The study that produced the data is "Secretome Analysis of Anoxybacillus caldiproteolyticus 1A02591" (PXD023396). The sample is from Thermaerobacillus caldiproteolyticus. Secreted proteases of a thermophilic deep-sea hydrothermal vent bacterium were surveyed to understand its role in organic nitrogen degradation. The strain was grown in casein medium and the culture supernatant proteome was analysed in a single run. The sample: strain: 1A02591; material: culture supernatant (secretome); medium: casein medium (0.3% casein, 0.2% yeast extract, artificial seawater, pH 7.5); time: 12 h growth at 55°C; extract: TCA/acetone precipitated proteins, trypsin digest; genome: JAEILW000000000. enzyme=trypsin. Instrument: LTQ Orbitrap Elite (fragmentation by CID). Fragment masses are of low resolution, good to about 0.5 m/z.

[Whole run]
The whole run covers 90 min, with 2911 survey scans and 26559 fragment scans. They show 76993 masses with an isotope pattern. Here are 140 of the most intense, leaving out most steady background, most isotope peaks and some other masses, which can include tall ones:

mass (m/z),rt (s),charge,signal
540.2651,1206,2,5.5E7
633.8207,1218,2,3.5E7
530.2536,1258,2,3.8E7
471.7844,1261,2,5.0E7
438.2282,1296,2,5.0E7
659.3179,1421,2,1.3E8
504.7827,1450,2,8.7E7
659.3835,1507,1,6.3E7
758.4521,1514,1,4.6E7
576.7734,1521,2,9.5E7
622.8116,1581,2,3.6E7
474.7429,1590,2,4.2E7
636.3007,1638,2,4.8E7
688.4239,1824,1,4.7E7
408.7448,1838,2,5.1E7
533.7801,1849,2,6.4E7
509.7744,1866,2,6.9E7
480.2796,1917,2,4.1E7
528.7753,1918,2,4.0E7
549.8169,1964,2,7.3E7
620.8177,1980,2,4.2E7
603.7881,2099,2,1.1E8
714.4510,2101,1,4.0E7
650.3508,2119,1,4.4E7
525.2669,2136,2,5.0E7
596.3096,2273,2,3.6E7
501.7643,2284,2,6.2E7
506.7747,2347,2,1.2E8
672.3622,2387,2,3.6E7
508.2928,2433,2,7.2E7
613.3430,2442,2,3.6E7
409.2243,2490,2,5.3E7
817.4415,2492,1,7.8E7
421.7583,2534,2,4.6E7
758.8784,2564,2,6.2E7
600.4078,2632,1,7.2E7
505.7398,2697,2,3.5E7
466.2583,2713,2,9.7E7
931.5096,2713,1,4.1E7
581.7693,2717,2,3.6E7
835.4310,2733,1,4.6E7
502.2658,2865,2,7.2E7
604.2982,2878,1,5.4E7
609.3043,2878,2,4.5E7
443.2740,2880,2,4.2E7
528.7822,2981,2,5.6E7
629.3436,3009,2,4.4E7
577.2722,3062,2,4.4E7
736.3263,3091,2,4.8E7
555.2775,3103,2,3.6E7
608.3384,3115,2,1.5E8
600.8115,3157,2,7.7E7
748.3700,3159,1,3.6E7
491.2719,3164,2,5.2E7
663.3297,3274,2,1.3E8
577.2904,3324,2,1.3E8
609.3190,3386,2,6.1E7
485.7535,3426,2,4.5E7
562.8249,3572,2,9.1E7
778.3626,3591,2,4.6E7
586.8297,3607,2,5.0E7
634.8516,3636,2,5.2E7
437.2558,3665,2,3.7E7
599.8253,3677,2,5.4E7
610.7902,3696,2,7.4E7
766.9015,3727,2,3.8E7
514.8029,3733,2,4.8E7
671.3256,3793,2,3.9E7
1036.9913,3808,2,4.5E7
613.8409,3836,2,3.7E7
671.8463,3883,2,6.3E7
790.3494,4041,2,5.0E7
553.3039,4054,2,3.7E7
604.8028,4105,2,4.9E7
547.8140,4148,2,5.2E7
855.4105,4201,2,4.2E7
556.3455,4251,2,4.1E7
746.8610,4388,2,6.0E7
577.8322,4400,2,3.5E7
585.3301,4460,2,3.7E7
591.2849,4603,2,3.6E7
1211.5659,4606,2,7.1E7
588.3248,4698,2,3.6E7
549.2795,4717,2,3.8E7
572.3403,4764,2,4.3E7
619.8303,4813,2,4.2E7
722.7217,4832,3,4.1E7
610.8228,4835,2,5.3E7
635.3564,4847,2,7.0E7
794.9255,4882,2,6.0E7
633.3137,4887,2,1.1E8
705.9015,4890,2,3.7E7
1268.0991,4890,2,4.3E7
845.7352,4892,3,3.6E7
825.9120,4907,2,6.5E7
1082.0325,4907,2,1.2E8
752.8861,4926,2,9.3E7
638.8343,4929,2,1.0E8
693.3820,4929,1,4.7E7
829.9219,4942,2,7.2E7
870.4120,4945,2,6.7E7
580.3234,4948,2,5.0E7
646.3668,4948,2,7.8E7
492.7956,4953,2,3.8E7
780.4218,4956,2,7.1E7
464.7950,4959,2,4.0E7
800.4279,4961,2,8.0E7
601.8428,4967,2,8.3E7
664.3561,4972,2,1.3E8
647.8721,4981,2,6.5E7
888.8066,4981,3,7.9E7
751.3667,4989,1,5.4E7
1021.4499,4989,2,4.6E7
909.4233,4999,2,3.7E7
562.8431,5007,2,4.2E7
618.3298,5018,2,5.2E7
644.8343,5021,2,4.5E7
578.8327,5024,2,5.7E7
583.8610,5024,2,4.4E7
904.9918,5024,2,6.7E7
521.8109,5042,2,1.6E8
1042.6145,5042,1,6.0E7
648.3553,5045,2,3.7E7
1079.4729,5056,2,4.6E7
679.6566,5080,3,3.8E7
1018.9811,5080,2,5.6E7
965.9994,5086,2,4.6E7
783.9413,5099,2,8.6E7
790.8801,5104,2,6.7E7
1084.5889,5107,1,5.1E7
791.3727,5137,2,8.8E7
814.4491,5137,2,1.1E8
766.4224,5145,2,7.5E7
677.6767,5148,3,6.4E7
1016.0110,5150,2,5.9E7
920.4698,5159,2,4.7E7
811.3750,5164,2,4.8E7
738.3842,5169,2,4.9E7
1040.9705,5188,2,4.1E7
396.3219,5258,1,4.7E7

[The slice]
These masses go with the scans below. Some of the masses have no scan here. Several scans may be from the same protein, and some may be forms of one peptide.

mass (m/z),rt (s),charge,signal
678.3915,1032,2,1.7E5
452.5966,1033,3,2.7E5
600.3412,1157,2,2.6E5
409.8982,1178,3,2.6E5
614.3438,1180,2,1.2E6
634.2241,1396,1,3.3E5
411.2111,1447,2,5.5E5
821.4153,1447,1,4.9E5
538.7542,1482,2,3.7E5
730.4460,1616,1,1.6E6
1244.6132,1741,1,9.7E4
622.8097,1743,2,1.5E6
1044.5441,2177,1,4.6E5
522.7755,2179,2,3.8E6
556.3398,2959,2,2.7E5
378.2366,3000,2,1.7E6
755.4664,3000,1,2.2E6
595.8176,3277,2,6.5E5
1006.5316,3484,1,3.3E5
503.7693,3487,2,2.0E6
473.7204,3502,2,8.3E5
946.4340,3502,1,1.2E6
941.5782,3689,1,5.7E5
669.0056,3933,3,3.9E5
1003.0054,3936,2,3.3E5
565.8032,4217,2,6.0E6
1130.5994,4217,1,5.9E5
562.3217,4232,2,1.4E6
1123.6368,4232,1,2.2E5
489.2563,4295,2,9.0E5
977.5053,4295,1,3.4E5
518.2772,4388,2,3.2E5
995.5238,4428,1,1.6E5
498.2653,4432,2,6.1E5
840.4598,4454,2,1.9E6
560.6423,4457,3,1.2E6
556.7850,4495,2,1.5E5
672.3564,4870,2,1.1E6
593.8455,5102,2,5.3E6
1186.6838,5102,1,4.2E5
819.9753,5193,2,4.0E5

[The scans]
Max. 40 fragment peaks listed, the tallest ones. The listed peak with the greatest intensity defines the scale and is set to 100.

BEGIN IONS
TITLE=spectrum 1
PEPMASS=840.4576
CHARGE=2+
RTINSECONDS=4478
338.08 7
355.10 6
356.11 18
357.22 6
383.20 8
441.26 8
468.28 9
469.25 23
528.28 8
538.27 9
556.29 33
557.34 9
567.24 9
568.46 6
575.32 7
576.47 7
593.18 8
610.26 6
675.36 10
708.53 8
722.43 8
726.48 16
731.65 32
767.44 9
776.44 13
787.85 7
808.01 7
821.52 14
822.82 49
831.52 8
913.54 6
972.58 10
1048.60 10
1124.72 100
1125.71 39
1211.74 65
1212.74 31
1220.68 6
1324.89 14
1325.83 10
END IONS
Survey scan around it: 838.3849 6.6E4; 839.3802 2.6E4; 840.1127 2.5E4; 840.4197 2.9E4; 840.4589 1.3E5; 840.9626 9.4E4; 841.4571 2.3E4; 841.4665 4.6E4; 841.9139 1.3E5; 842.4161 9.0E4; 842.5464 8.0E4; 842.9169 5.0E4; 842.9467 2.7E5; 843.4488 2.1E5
Sequences that fit:
- FAHLSPNAPAVDITVK, 0.99
Fragment annotation: y11 = 1124.72, y12 = 1211.74, y11 M+1 = 1125.71, b5 = 556.29, y14²⁺ = 731.65, y12 M+1 = 1212.74, b4 = 469.25, b3 = 356.11, b8-NH3 = 821.52, y13 = 1324.89, y13 M+1 = 1325.83, b5-H2O = 538.27, b5 M+1 = 557.34, b9²⁺ = 468.28, b7 = 767.44, prec-H2O²⁺ = 831.52, a4 = 441.26, a5 = 528.28, y14-H2O²⁺ = 722.43, y5 = 575.32, b3-H2O = 338.08, y9 = 913.54, b12 = 1220.68, b3 M+1 = 357.22

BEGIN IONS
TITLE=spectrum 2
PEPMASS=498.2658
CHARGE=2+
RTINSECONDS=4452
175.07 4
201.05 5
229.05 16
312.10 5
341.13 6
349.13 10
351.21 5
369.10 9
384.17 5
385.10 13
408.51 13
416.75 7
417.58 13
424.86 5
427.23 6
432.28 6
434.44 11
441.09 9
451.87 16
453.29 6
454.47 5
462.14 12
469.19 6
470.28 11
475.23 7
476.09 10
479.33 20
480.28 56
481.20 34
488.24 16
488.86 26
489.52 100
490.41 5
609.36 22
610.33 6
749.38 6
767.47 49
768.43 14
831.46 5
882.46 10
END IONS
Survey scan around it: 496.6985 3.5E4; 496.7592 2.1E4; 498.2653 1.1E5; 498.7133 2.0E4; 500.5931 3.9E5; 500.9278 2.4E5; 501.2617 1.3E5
Sequences that fit:
- LDGTFIAMK, 0.99
Fragment annotation: prec-H2O²⁺ = 489.52, y7 = 767.47, y5 = 609.36, b2 = 229.05, y7 M+1 = 768.43, y4 = 462.14, y8 = 882.46, y3 = 349.13, b4-H2O = 369.10, y5 M+1 = 610.33, y7-H2O = 749.38, b8-H2O = 831.46, a2 = 201.05, y7²⁺ = 384.17

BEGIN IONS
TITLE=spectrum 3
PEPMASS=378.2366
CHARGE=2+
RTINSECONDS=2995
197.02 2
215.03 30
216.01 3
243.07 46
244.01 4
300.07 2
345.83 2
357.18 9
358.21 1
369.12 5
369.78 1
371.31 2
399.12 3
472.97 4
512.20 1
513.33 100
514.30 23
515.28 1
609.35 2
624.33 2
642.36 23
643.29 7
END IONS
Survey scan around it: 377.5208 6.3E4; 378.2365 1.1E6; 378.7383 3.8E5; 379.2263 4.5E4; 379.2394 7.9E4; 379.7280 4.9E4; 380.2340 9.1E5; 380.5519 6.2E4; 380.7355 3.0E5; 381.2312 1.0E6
Sequences that fit:
- IEGVPLK, 0.99
Fragment annotation: y5 = 513.33, b2 = 243.07, a2 = 215.03, y5 M+1 = 514.30, y6 = 642.36, y3 = 357.18, y6 M+1 = 643.29, prec-H2O²⁺ = 369.12, b4 = 399.12, b6 = 609.35, y3 M+1 = 358.21

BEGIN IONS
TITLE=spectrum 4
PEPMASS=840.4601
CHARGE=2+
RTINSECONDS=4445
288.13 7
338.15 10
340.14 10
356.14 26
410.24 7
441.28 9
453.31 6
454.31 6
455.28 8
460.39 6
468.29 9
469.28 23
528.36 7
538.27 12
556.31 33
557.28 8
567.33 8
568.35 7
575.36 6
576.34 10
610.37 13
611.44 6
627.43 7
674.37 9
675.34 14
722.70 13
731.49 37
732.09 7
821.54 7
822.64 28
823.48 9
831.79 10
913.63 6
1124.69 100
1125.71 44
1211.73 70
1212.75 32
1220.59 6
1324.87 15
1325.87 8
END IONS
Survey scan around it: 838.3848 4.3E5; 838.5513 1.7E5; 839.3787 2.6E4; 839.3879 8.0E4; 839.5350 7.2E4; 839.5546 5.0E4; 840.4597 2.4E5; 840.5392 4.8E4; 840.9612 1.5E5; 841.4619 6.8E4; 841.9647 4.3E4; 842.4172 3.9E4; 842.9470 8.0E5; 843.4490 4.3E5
Same precursor as scan 1. Shared peaks include that scan's b9²⁺, b12, y5, y9, y11, y12, y13 and y14²⁺.
Sequences that fit:
- FAHLSPNAPAVDITVK, 0.99
Fragment annotation: y11 = 1124.69, y12 = 1211.73, y11 M+1 = 1125.71, y14²⁺ = 731.49, b5 = 556.31, y12 M+1 = 1212.75, b3 = 356.14, b4 = 469.28, y13 = 1324.87, y14-H2O²⁺ = 722.70, b5-H2O = 538.27, prec-H2O²⁺ = 831.79, b3-H2O = 338.15, y6 = 674.37, a4 = 441.28, b9²⁺ = 468.29, y13 M+1 = 1325.87, a5 = 528.36, b8-NH3 = 821.54, y4 = 460.39, y5 = 575.36, y9 = 913.63, b12 = 1220.59

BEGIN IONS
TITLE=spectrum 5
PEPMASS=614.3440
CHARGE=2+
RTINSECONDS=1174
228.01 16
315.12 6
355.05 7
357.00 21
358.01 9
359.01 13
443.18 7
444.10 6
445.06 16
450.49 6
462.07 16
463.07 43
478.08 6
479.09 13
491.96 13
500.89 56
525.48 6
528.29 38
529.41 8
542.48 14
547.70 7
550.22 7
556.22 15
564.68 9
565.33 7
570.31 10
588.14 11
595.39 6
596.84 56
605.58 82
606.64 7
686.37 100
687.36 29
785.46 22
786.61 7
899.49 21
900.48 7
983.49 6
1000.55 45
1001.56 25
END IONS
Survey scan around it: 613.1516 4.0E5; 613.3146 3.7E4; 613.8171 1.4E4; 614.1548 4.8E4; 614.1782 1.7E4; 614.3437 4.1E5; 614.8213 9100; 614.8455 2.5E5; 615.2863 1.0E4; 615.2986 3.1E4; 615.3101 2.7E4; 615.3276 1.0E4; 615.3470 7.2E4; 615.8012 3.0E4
Sequences that fit:
- VQTNVASPQKR, 0.99
Fragment annotation: y6 = 686.37, prec-H2O²⁺ = 605.58, y9²⁺ = 500.89, y9 = 1000.55, y4 = 528.29, y6 M+1 = 687.36, y9 M+1 = 1001.56, y7 = 785.46, y8 = 899.49, b2 = 228.01, y9-H2O²⁺ = 491.96, y10²⁺ = 564.68, y4 M+1 = 529.41, y8 M+1 = 900.48, b4 = 443.18, y7 M+1 = 786.61, y9-NH3 = 983.49, b6-H2O = 595.39, y8²⁺ = 450.49

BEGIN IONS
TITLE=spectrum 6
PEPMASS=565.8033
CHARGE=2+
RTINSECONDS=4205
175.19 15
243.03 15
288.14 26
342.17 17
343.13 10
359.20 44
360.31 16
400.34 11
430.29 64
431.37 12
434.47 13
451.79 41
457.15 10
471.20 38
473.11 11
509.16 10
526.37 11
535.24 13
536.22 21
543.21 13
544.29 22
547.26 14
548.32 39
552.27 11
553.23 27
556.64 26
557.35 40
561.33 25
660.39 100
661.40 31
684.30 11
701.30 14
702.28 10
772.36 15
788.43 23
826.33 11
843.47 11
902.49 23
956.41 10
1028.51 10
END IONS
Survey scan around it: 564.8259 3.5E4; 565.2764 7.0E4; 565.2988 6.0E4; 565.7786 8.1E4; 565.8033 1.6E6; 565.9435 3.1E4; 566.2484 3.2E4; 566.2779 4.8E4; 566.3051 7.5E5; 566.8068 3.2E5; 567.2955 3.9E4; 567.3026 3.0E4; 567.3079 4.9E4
Sequences that fit:
- LDNQVMAALR, 0.99
Fragment annotation: y6 = 660.39, y4 = 430.29, y3 = 359.20, y8²⁺ = 451.79, b4 = 471.20, y6 M+1 = 661.40, b5-NH3 = 553.23, prec-H2O²⁺ = 556.64, y2 = 288.14, y5 = 561.33, y8 = 902.49, y7 = 788.43, y5-NH3 = 544.29, y3-NH3 = 342.17, y3 M+1 = 360.31, y1 = 175.19, b7 = 772.36, b6 = 701.30, y4 M+1 = 431.37, b8 = 843.47, b8-NH3 = 826.33, b6-NH3 = 684.30, b5-H2O = 552.27, b9 = 956.41, b3 = 343.13, y9²⁺ = 509.16

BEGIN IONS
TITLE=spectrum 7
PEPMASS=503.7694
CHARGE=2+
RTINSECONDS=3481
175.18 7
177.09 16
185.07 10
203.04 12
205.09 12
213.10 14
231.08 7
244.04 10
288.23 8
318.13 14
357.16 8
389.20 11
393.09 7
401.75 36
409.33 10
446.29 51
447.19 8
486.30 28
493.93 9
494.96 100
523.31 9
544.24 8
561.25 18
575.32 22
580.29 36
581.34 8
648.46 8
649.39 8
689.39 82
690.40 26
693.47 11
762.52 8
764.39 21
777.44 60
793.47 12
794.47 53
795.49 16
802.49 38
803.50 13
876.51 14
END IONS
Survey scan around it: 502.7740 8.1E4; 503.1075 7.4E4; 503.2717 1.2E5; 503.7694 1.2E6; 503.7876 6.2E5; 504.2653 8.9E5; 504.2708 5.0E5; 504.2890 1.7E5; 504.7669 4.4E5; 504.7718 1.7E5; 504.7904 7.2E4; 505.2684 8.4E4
Sequences that fit:
- GFINEGTIR, 0.99
Fragment annotation: prec-H2O²⁺ = 494.96, y6 = 689.39, y4 = 446.29, y7 = 802.49, y7²⁺ = 401.75, y6 M+1 = 690.40, y5 = 575.32, b5 = 561.25, a2 = 177.09, b3 = 318.13, y7 M+1 = 803.50, b2 = 205.09, y3 = 389.20, y2 = 288.23, y4 M+1 = 447.19, b5-NH3 = 544.24, y1 = 175.18

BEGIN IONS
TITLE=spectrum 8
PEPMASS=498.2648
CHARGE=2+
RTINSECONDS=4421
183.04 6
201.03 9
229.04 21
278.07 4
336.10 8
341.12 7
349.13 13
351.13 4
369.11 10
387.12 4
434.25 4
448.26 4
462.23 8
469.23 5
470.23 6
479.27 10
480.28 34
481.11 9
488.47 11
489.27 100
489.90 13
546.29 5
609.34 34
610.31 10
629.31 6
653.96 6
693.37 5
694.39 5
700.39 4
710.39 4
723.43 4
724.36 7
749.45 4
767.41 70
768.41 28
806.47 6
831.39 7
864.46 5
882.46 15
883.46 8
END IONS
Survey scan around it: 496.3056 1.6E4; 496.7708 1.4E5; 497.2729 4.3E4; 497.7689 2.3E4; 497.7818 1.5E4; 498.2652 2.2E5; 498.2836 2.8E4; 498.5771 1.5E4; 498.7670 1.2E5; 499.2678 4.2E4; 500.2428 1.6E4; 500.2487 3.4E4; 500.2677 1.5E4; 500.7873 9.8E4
Same precursor as scan 2. The peaks in common include that scan's b2, y3, y4, y5, y7 and y8.
Sequences that fit:
- LDGTFIAMK, 0.99
Fragment annotation: prec-H2O²⁺ = 489.27, y7 = 767.41, y5 = 609.34, y7 M+1 = 768.41, b2 = 229.04, y8 = 882.46, y3 = 349.13, b4-H2O = 369.11, y5 M+1 = 610.31, a2 = 201.03, y8 M+1 = 883.46, y4 = 462.23, b8-H2O = 831.39, b6-H2O = 629.31, y8-H2O = 864.46, y6-NH3 = 693.37, y6 = 710.39, y7-H2O = 749.45, y2 = 278.07, b7-H2O = 700.39, b4 = 387.12

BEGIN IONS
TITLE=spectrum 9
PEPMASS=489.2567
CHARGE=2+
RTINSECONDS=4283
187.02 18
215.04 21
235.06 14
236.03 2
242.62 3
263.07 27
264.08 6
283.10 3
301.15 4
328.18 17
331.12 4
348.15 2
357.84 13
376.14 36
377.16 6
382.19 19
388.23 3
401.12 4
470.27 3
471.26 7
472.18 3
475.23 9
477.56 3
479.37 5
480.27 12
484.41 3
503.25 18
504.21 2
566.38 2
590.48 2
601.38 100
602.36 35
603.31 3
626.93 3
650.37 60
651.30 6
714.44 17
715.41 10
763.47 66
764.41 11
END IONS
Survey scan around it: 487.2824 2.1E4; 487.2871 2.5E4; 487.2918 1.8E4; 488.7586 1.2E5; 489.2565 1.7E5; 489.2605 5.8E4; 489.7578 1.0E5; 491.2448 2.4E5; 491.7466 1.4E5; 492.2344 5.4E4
Sequences that fit:
- DVLFDNVR, 0.98
Fragment annotation: y6 = 763.47, y5 = 650.37, b2 = 215.04, y6²⁺ = 382.19, y4 = 503.25, a2 = 187.02, b3 = 328.18, prec-H2O²⁺ = 480.27, y6 M+1 = 764.41, b4 = 475.23, y5 M+1 = 651.30, y3 = 388.23, y4 M+1 = 504.21

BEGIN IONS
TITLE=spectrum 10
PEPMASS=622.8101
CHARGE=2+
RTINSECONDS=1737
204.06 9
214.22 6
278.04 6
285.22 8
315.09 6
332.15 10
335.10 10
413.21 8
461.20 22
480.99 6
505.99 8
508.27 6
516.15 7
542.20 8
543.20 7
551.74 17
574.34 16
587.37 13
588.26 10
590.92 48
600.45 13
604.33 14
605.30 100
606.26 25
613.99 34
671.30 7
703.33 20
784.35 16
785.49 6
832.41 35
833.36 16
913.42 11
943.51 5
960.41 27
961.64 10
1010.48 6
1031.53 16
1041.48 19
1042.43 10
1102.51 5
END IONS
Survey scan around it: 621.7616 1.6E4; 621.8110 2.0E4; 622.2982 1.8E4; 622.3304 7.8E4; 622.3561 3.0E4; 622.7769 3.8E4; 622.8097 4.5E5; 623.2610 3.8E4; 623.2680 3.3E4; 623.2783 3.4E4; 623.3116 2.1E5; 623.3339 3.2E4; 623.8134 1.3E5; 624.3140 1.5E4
Sequences that fit:
- AAAAQEELEQGK, 0.99
Fragment annotation: y7 = 832.41, prec-H2O²⁺ = 613.99, y8 = 960.41, y4 = 461.20, y6 = 703.33, b10 = 1041.48, y10²⁺ = 551.74, y5 = 574.34, y9 = 1031.53, b8 = 784.35, y7 M+1 = 833.36, y11²⁺ = 587.37, b9 = 913.42, y3 = 332.15, b10 M+1 = 1042.43, y2 = 204.06, b4 = 285.22, b5 = 413.21, b6 = 542.20, y9²⁺ = 516.15, b7 = 671.30, b3 = 214.22, y3-NH3 = 315.09, y8²⁺ = 480.99, b8 M+1 = 785.49, y8-NH3 = 943.51, y10 = 1102.51

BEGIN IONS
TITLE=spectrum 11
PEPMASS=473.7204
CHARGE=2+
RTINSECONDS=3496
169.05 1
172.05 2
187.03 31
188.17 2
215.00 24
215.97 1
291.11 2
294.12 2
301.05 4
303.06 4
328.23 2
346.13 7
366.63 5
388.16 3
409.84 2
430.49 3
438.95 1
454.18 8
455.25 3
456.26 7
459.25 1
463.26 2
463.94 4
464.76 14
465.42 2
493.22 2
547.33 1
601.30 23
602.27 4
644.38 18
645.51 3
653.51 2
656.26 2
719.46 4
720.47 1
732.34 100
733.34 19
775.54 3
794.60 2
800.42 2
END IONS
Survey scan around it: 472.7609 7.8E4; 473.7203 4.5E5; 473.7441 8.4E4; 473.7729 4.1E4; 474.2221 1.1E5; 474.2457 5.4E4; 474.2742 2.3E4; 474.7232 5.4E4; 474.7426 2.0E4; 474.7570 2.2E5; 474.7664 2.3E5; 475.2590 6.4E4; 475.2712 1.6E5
Sequences that fit:
- DVMFYGSK, 0.99
Fragment annotation: y6 = 732.34, a2 = 187.03, b2 = 215.00, y5 = 601.30, y6 M+1 = 733.34, prec-H2O²⁺ = 464.76, y4 = 454.18, b3 = 346.13, y6²⁺ = 366.63, y5²⁺ = 301.05, y5 M+1 = 602.27, y4 M+1 = 455.25, y3 = 291.11, b4 = 493.22, b5 = 656.26

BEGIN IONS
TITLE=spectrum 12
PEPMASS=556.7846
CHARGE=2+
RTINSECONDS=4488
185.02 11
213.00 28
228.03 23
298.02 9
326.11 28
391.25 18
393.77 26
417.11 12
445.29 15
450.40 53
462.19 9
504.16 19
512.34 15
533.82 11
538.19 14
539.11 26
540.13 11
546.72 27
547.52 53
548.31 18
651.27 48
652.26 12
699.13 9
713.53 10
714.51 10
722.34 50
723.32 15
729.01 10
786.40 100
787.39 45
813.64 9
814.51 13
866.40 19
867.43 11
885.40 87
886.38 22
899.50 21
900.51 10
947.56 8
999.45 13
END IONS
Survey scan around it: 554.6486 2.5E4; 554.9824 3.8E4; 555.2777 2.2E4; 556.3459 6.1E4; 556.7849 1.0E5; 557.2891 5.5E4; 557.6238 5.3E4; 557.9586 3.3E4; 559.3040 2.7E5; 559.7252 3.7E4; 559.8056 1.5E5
Sequences that fit:
- INYAFDELK, 0.99
Fragment annotation: y7 = 885.40, prec-H2O²⁺ = 547.52, y6 = 722.34, y5 = 651.27, y5²⁺ = 326.11, b2 = 228.03, y7 M+1 = 886.38, y4 = 504.16, b3 = 391.25, y6 M+1 = 723.32, y8 = 999.45, y5 M+1 = 652.26, b4 = 462.19

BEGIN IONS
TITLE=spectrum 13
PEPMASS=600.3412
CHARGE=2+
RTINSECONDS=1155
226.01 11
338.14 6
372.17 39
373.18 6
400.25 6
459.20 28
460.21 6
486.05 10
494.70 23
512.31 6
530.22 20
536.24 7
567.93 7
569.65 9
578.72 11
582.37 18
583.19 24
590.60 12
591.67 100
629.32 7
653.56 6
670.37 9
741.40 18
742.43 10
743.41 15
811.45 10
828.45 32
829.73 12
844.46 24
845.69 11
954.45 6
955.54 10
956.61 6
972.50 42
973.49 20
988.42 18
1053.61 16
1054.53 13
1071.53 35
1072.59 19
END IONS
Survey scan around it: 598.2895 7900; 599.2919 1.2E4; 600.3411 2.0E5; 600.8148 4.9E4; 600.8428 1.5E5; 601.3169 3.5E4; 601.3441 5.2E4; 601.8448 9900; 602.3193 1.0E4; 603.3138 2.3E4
Sequences that fit:
- KVQTNVASPQK, 0.99
Fragment annotation: prec-H2O²⁺ = 591.67, y9 = 972.50, y3 = 372.17, y10 = 1071.53, b8 = 828.45, y4 = 459.20, y8 = 844.46, y5 = 530.22, y9 M+1 = 973.49, y10 M+1 = 1072.59, b7 = 741.40, b10 = 1053.61, y7 = 743.41, y9-NH3 = 955.54, b8-NH3 = 811.45, b7 M+1 = 742.43, b6 = 670.37, y10²⁺ = 536.24, y6 = 629.32, y5-H2O = 512.31, b3-H2O = 338.14, y4 M+1 = 460.21, y9-H2O = 954.45, y3 M+1 = 373.18, y9-NH3 M+1 = 956.61

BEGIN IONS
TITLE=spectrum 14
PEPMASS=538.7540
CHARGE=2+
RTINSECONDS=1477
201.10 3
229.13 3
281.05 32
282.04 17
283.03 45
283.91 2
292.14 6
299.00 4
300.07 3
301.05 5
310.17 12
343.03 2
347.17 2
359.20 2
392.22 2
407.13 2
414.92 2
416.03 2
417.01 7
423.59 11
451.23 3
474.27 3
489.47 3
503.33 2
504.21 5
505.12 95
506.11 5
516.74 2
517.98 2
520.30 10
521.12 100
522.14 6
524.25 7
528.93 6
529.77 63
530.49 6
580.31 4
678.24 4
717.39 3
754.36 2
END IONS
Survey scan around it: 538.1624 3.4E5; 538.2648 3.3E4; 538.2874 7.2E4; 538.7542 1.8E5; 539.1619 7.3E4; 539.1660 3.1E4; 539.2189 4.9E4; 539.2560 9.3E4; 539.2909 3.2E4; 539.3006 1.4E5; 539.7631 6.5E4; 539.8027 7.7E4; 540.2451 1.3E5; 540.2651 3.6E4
Sequences that fit: unknown

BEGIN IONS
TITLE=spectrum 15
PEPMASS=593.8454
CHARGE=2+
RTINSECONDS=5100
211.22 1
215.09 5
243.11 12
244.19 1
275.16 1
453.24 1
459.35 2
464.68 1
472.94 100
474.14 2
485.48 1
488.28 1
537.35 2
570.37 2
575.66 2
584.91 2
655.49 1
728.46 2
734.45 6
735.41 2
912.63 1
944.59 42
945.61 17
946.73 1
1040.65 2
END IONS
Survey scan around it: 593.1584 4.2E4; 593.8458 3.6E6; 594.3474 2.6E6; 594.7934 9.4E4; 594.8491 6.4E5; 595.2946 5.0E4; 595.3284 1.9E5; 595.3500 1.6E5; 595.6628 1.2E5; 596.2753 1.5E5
Sequences that fit:
- IEPLFQALQK, 0.99
Fragment annotation: y8²⁺ = 472.94, y8 = 944.59, y8 M+1 = 945.61, b2 = 243.11, y6 = 734.45, a2 = 215.09, b9 = 1040.65, y5-NH3 = 570.37, y4 = 459.35, y6 M+1 = 735.41, b6 = 728.46, y2 = 275.16

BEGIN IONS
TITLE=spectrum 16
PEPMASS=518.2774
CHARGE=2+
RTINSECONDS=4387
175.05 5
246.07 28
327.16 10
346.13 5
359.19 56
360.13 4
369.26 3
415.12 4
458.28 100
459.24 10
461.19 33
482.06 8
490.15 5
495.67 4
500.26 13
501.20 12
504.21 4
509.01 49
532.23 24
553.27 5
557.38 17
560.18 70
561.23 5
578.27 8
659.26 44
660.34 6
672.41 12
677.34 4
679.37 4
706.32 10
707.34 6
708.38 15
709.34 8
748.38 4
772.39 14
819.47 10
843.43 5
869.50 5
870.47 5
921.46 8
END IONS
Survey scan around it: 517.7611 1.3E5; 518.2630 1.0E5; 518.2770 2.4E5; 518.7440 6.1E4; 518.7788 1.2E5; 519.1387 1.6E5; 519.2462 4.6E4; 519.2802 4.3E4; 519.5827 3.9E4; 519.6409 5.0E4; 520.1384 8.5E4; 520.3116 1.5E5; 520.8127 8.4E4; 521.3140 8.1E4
Sequences that fit:
- ESFDVVIAR, 0.99
Fragment annotation: y4 = 458.28, b5-H2O = 560.18, y3 = 359.19, prec-H2O²⁺ = 509.01, b6-H2O = 659.26, b4-H2O = 461.19, y2 = 246.07, y5 = 557.38, b7-H2O = 772.39, y6 = 672.41, y4 M+1 = 459.24, y7 = 819.47, b5 = 578.27, b6-H2O M+1 = 660.34, b3-H2O = 346.13, y1 = 175.05, b8-H2O = 843.43, y3 M+1 = 360.13, b6 = 677.34

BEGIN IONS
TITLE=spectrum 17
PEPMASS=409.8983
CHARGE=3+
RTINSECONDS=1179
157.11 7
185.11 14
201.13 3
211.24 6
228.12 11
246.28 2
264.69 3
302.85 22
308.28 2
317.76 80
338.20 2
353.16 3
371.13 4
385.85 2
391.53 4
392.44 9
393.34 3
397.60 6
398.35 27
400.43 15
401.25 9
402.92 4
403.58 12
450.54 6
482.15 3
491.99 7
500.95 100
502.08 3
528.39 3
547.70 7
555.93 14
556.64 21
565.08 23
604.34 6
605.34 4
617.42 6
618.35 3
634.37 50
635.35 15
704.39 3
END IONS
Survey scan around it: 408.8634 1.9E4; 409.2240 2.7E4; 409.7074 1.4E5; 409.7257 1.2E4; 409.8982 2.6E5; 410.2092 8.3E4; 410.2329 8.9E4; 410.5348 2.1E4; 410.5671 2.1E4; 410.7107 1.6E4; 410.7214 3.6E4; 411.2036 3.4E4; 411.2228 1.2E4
The same neutral mass as scan 5, at another charge and at about the same time. The peaks in common include that scan's b2, y4, y8²⁺, y9²⁺ and y10²⁺.
Sequences that fit:
- VQTNVASPQKR, 0.99
Fragment annotation: y9²⁺ = 500.95, y10²⁺ = 565.08, y10-H2O²⁺ = 555.93, b2 = 228.12, y1-H2O = 157.11, y8²⁺ = 450.54, y4 = 528.39, y5²⁺ = 308.28

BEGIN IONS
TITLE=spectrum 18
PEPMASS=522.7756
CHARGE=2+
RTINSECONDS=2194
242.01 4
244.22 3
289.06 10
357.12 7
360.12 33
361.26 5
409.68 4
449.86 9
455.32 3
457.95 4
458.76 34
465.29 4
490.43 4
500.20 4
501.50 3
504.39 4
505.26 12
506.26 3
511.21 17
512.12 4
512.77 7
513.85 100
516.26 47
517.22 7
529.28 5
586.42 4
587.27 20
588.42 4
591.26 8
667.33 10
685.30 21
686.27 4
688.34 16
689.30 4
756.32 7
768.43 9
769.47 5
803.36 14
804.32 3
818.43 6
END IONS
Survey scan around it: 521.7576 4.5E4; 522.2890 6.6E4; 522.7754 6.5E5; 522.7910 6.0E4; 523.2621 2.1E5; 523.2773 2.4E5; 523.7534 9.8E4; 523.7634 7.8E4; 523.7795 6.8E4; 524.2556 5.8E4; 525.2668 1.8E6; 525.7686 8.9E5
Sequences that fit:
- GALDTAGVANR, 0.99
Fragment annotation: prec-H2O²⁺ = 513.85, y5 = 516.26, y9²⁺ = 458.76, y3 = 360.12, b8 = 685.30, y6 = 587.27, b6-H2O = 511.21, y7 = 688.34, y8 = 803.36, b8-H2O = 667.33, y2 = 289.06, y9-H2O²⁺ = 449.86, b9 = 756.32, b4 = 357.12, y5 M+1 = 517.22, y3 M+1 = 361.26, b6 = 529.28, b3 = 242.01, b8 M+1 = 686.27, y7 M+1 = 689.30, b6-H2O M+1 = 512.12, y6 M+1 = 588.42, y8 M+1 = 804.32

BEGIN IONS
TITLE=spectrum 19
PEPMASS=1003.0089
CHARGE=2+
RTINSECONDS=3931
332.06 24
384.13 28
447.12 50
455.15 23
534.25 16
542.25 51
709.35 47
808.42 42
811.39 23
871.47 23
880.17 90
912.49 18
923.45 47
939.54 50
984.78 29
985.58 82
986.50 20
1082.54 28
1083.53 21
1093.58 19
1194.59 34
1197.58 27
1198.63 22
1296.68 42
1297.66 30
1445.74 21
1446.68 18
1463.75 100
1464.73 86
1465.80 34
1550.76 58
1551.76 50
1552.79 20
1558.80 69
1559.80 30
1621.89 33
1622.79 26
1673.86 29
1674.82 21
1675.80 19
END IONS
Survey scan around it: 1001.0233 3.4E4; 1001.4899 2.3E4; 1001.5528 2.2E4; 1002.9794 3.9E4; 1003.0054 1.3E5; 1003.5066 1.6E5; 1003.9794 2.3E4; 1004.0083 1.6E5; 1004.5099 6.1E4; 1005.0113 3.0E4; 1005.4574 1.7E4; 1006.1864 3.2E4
Sequences that fit:
- VFHASPTATAVDVYVN[Deamidated]GQK, 0.98
Fragment annotation: y14 = 1463.75, y17²⁺ = 880.17, y14 M+1 = 1464.73, b15 = 1558.80, y15 = 1550.76, b5 = 542.25, y15 M+1 = 1551.76, y4 = 447.12, y6 = 709.35, y8 = 923.45, y7 = 808.42, b13 = 1296.68, y11 = 1194.59, y16 = 1621.89, b15 M+1 = 1559.80, b13 M+1 = 1297.66, b16 = 1673.86, b11 = 1082.54, b3 = 384.13, b12 = 1197.58, y16 M+1 = 1622.79, y3 = 332.06, b4 = 455.15, b8 = 811.39, b12 M+1 = 1198.63, b11 M+1 = 1083.53, b16 M+1 = 1674.82, y14-H2O = 1445.74, y10 = 1093.58, b9 = 912.49

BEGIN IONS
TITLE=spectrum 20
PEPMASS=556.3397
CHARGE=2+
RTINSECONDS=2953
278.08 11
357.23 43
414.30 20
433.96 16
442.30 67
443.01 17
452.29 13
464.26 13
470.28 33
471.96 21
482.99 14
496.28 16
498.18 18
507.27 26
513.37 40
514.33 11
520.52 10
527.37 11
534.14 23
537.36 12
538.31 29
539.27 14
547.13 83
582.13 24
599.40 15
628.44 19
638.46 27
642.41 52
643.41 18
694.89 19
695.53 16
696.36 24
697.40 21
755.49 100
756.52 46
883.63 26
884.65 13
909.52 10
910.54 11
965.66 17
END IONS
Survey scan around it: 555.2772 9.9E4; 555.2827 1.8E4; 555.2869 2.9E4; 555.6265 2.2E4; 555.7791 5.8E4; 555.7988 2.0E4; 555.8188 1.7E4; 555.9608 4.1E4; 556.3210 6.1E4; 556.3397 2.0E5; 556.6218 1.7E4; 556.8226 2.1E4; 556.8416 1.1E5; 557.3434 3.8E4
Compared with scan 3, this peptide measures about 356.21 Da heavier. Shared peaks include scan 3's y5 and y6. Moved by the same mass: scan 3's b2 to 599.40 (b5 here), b6 to 965.66 (b9 here).
Sequences that fit:
- VEKIEGVPLK, 0.99
Fragment annotation: y7 = 755.49, prec-H2O²⁺ = 547.13, y8²⁺ or a4 = 442.30, y6 = 642.41, y7 M+1 = 756.52, y3 or b3 = 357.23, y5 = 513.37, b4 = 470.28, b6-H2O = 638.46, y8 = 883.63, a6 = 628.44, y6 M+1 = 643.41, b9 = 965.66, b5 = 599.40, y8 M+1 = 884.65, b4-H2O = 452.29, y5 M+1 = 514.33

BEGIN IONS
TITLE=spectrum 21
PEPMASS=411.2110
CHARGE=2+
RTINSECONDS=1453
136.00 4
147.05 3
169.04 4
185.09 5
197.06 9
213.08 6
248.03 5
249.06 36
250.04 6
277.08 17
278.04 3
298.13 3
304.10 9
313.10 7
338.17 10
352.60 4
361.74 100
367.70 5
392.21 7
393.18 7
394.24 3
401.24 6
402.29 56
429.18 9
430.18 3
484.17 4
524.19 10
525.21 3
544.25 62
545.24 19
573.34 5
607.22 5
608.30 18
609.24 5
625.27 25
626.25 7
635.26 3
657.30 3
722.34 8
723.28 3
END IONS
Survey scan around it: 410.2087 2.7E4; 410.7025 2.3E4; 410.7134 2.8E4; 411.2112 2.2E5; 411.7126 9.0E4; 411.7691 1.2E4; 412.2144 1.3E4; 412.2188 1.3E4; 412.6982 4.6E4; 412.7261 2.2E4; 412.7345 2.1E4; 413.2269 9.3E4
Sequences that fit:
- VPTGEYR, 0.95
Fragment annotation: y6²⁺ = 361.74, prec-H2O²⁺ = 402.29, y5 = 625.27, y5-NH3 = 608.30, y4 = 524.19, y2 = 338.17, y5-H2O²⁺ = 304.10, b2 = 197.06, y6 = 722.34, y5 M+1 = 626.25, y5²⁺ = 313.10, y5-NH3 M+1 = 609.24, y5-H2O = 607.22, b5 = 484.17, a2 = 169.04, imm Y = 136.00, y4 M+1 = 525.21, y6 M+1 = 723.28, b3 = 298.13

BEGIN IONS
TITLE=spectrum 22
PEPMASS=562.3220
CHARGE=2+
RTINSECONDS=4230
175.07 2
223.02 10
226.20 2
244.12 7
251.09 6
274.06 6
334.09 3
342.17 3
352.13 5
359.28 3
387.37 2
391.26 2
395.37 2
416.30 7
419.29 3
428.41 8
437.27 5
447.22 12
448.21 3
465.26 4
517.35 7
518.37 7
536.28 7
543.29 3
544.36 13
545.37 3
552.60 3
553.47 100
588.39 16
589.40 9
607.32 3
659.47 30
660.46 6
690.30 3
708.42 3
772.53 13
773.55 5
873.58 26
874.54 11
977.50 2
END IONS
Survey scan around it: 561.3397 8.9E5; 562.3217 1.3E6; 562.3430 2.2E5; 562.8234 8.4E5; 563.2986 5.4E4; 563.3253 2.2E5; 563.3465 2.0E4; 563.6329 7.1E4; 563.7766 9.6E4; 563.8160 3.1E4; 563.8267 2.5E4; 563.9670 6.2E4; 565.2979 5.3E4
Sequences that fit:
- SYTIAATGLVK, 0.99
Fragment annotation: prec-H2O²⁺ = 553.47, y7 = 659.47, y9 = 873.58, y6 = 588.39, y8 = 772.53, b4-H2O = 447.22, y9 M+1 = 874.54, a2 = 223.02, y9-H2O²⁺ = 428.41, y5 = 517.35, y4 = 416.30, b5 = 536.28, b2 = 251.09, y7 M+1 = 660.46, b3 = 352.13, y8 M+1 = 773.55, b4 = 465.26, b7-H2O = 690.30, b6 = 607.32, b3-H2O = 334.09, y3-NH3 = 342.17, b7 = 708.42, y3 = 359.28, b10 = 977.50

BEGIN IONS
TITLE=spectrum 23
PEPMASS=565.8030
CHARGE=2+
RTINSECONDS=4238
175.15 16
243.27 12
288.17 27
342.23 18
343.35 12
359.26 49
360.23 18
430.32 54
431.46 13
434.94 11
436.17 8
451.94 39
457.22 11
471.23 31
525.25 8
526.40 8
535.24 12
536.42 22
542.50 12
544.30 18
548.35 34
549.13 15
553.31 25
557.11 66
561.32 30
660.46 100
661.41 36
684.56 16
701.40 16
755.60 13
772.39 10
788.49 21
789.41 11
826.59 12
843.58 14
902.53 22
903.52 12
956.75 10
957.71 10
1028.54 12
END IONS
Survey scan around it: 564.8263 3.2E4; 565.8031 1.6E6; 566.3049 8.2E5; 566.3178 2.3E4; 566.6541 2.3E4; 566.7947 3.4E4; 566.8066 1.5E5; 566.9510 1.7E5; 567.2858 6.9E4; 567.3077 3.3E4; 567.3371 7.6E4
Same precursor as scan 6. Recurring here: scan 6's y2, y3, y4, y5, y6, y7, y8 and y8²⁺.
Sequences that fit:
- LDNQVMAALR, 0.99
Fragment annotation: y6 = 660.46, prec-H2O²⁺ = 557.11, y4 = 430.32, y3 = 359.26, y8²⁺ = 451.94, y6 M+1 = 661.41, b4 = 471.23, y5 = 561.32, y2 = 288.17, b5-NH3 = 553.31, y8 = 902.53, y7 = 788.49, y3-NH3 = 342.23, y5-NH3 = 544.30, y1 = 175.15, b6 = 701.40, b8 = 843.58, y4 M+1 = 431.46, y8 M+1 = 903.52, y7 M+1 = 789.41, b7 = 772.39

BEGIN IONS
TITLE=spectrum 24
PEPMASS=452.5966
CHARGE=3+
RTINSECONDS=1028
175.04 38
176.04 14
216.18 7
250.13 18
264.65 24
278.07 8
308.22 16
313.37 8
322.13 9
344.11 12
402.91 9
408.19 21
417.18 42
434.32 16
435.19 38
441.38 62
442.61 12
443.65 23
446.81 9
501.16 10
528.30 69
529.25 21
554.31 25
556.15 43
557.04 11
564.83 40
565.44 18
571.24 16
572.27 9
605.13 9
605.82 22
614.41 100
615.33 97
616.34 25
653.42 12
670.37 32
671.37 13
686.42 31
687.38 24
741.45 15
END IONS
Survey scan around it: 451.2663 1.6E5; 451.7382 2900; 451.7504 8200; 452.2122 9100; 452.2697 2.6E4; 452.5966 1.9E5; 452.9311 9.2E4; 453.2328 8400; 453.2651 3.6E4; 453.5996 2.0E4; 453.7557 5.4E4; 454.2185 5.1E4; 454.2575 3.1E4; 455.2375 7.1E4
Against scan 5, the neutral mass is about 128.09 Da heavier. Recurring here: that scan's y4, y6, y9²⁺ and y10²⁺. Shifted by that mass: scan 5's b4 to 571.24 (b5 here).
Sequences that fit:
- KVQTNVASPQKR, 0.99
Fragment annotation: y11²⁺ = 614.41, y4 = 528.30, y10²⁺ = 564.83, y1 = 175.04, b6 = 670.37, y6 = 686.42, b5-NH3 = 554.31, y4²⁺ = 264.65, y4 M+1 = 529.25, y5²⁺ = 308.22, b5 = 571.24, b7 = 741.45, b6 M+1 = 671.37, y6²⁺ = 344.11, y9²⁺ = 501.16, prec-H2O³⁺ = 446.81, y3²⁺ = 216.18

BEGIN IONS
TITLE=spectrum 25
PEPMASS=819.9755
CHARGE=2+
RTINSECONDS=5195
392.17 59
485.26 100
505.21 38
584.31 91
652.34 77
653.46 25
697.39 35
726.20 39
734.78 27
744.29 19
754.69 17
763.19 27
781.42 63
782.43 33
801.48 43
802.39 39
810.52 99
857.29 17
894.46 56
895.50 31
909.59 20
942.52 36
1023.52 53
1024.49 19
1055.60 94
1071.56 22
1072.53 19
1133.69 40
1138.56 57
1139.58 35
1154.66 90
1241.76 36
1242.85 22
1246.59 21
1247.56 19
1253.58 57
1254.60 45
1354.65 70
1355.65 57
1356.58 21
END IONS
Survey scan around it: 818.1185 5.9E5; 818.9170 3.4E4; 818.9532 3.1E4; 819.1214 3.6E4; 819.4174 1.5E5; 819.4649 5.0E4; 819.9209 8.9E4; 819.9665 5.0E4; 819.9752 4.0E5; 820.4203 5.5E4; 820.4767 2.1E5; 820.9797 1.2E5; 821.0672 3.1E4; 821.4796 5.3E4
Sequences that fit:
- LAETSEVVLLVPNVR, 0.95
Fragment annotation: y4 = 485.26, y7 = 810.52, b10 = 1055.60, y5 = 584.31, b11 = 1154.66, b9 = 942.52, y6 = 697.39, y8 = 909.59, y14-H2O²⁺ = 754.69

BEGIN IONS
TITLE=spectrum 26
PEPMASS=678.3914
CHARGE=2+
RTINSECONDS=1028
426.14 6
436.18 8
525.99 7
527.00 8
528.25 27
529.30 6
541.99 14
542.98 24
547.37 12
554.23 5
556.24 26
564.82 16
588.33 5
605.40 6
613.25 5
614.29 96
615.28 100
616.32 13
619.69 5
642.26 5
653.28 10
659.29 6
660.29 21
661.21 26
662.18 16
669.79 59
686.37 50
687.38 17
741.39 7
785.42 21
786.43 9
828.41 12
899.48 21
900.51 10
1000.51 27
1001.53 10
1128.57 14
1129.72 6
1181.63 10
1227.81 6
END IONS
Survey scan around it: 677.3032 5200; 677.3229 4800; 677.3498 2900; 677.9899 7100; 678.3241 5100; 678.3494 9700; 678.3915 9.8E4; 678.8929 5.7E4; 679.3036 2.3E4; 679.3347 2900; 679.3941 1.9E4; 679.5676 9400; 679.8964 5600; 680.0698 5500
The same neutral mass as scan 24, in a different charge state and at about the same time. Shared peaks include that scan's b7, y4, y6, y10²⁺ and y11²⁺.
Sequences that fit:
- KVQTNVASPQKR, 0.99
Fragment annotation: y5 = 615.28, y11²⁺ = 614.29, y6 = 686.37, y9 = 1000.51, y4 = 528.25, y7 = 785.42, y8 = 899.48, y6 M+1 = 687.38, y10²⁺ = 564.82, y10 = 1128.57, y5 M+1 = 616.32, b8 = 828.41, b6-NH3 = 653.28, y9 M+1 = 1001.53, b11 = 1181.63, y8 M+1 = 900.51, y7 M+1 = 786.43, b7 = 741.39, y11 = 1227.81, y10 M+1 = 1129.72, y11-H2O²⁺ = 605.40, y4 M+1 = 529.30, a6 = 642.26, b5-NH3 = 554.23

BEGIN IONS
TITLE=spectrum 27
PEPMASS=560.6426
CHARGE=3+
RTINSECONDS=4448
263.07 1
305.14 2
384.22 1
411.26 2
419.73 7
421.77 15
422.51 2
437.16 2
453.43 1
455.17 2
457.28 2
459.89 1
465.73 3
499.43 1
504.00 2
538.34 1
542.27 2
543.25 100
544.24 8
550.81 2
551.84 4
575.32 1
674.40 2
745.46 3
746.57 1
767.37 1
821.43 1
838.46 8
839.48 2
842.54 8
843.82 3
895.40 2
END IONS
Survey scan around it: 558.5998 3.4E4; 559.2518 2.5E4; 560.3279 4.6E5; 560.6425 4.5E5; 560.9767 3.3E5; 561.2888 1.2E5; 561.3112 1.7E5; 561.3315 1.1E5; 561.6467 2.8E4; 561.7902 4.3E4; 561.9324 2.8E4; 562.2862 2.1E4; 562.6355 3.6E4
Sequences that fit:
- FAHLSPNAPAVDITVK, 0.90
Fragment annotation: y8²⁺ = 421.77, b8 = 838.46, y8 = 842.54, b8²⁺ = 419.73, y7 = 745.46, b8 M+1 = 839.48, y6 = 674.40, y7 M+1 = 746.57

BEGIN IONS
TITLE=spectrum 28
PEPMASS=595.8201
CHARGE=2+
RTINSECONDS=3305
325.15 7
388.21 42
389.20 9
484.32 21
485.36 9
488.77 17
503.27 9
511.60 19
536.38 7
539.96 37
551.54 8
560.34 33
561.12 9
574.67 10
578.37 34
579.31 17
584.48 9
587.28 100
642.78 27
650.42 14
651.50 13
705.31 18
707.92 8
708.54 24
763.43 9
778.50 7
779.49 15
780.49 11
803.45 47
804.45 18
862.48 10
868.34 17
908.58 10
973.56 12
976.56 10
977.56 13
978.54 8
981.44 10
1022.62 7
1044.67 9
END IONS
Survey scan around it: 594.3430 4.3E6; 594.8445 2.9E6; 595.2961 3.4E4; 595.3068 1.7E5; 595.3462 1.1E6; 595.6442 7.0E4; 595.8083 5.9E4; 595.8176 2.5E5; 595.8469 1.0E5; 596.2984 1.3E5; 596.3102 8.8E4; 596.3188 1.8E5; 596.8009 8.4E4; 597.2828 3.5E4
Compared with scan 9, the neutral mass is about 213.13 Da heavier. Shared peaks include scan 9's y3, y4, y5 and y6.
Sequences that fit:
- GRDVLFDNVR, 0.75
- something else, 0.25
Fragment annotation: prec-H2O²⁺ = 587.28, b7 = 803.45, y3 = 388.21, b7 M+1 = 804.45, y5 = 650.42, y8 = 977.56, y7 = 862.48, y3 M+1 = 389.20, y4 = 503.27, y6 = 763.43, y8 M+1 = 978.54

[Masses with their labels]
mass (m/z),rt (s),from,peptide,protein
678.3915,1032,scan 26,KVQTNVASPQKR,rpsL
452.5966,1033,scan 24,KVQTNVASPQKR,rpsL
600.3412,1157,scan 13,KVQTNVASPQK,rpsL
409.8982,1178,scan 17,VQTNVASPQKR,rpsL
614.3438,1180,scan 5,VQTNVASPQKR,rpsL
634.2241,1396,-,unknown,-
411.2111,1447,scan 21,VPTGEYR,DUF4397 domain-containing protein (A0A7W0C0X8)
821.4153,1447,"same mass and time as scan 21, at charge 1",VPTGEYR,DUF4397 domain-containing protein (A0A7W0C0X8)
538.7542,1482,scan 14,unknown,-
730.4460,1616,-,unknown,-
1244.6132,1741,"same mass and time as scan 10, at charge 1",AAAAQEELEQGK,rsmG
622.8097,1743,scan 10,AAAAQEELEQGK,rsmG
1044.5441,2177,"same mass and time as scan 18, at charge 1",GALDTAGVANR,rpsL
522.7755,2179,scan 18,GALDTAGVANR,rpsL
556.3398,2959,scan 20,VEKIEGVPLK,Flavin reductase (DIM6/NTAB) family NADH-FMN oxidoreductase RutF (A0A7V9Z500)
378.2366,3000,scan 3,IEGVPLK,Flavin reductase (DIM6/NTAB) family NADH-FMN oxidoreductase RutF (A0A7V9Z500)
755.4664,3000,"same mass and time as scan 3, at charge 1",IEGVPLK,Flavin reductase (DIM6/NTAB) family NADH-FMN oxidoreductase RutF (A0A7V9Z500)
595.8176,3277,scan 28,GRDVLFDNVR (uncertain),"DUF4397 domain-containing protein (A0A7W0C0X8), if the peptide is right"
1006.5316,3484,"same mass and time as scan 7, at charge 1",GFINEGTIR,Ribosomal-protein-serine acetyltransferase (A0A7V9ZA45)
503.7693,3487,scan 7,GFINEGTIR,Ribosomal-protein-serine acetyltransferase (A0A7V9ZA45)
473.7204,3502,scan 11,DVMFYGSK,Flavin reductase (DIM6/NTAB) family NADH-FMN oxidoreductase RutF (A0A7V9Z500)
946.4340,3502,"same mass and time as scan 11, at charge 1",DVMFYGSK,Flavin reductase (DIM6/NTAB) family NADH-FMN oxidoreductase RutF (A0A7V9Z500)
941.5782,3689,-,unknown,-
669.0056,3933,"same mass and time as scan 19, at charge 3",VFHASPTATAVDVYVN[Deamidated]GQK,DUF4397 domain-containing protein (A0A7W0C0X8)
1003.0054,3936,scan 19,VFHASPTATAVDVYVN[Deamidated]GQK,DUF4397 domain-containing protein (A0A7W0C0X8)
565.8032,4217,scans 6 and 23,LDNQVMAALR,Flavin reductase (DIM6/NTAB) family NADH-FMN oxidoreductase RutF (A0A7V9Z500)
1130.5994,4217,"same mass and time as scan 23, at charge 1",LDNQVMAALR,Flavin reductase (DIM6/NTAB) family NADH-FMN oxidoreductase RutF (A0A7V9Z500)
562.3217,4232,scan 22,SYTIAATGLVK,DUF4397 domain-containing protein (A0A7W0C0X8)
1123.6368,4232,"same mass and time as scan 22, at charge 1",SYTIAATGLVK,DUF4397 domain-containing protein (A0A7W0C0X8)
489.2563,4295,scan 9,DVLFDNVR,DUF4397 domain-containing protein (A0A7W0C0X8)
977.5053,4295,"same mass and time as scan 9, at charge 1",DVLFDNVR,DUF4397 domain-containing protein (A0A7W0C0X8)
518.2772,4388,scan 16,ESFDVVIAR,rsmG
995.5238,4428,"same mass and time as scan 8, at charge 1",LDGTFIAMK,rsmG
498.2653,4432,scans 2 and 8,LDGTFIAMK,rsmG
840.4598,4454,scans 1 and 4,FAHLSPNAPAVDITVK,DUF4397 domain-containing protein (A0A7W0C0X8)
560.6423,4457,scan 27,FAHLSPNAPAVDITVK,DUF4397 domain-containing protein (A0A7W0C0X8)
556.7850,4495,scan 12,INYAFDELK,Ribosomal-protein-serine acetyltransferase (A0A7V9ZA45)
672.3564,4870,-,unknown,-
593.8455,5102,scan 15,IEPLFQALQK,Flavin reductase (DIM6/NTAB) family NADH-FMN oxidoreductase RutF (A0A7V9Z500)
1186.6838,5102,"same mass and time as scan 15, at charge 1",IEPLFQALQK,Flavin reductase (DIM6/NTAB) family NADH-FMN oxidoreductase RutF (A0A7V9Z500)
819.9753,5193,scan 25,LAETSEVVLLVPNVR,DUF4397 domain-containing protein (A0A7W0C0X8)

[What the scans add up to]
- Scans 1, 4, 9, 19, 21, 22, 25 and 27: 6 peptides of DUF4397 domain-containing protein (HNR31_003279, A0A7W0C0X8, Thermaerobacillus caldiproteolyticus). These scans cover residues 67-85, 101-107, 164-179, 182-189, 211-225 and 231-241 of its 253 residues. Scan 28 may belong here too.
- Scans 2, 8, 10 and 16: 3 peptides of Ribosomal RNA small subunit methyltransferase G (rsmG, A0A7V9Z5A6, Thermaerobacillus caldiproteolyticus). These scans cover residues 139-147 and 165-185 of its 238 residues.
- Scans 3, 6, 11, 15, 20 and 23: 5 peptides of Flavin reductase (DIM6/NTAB) family NADH-FMN oxidoreductase RutF (HNR31_000902, A0A7V9Z500, Thermaerobacillus caldiproteolyticus). These scans cover residues 10-19, 92-101, 114-121 and 140-149 of its 151 residues.
- Scans 5, 13, 17, 18, 24 and 26: 4 peptides of Small ribosomal subunit protein uS12 (rpsL, A0A7V9Z9X5, Thermaerobacillus caldiproteolyticus). These scans cover residues 33-44 and 113-123 of its 140 residues.
- Scans 7 and 12: 2 peptides of Ribosomal-protein-serine acetyltransferase (HNR31_003728, A0A7V9ZA45, Thermaerobacillus caldiproteolyticus). These scans cover residues 117-125 and 148-156 of its 189 residues.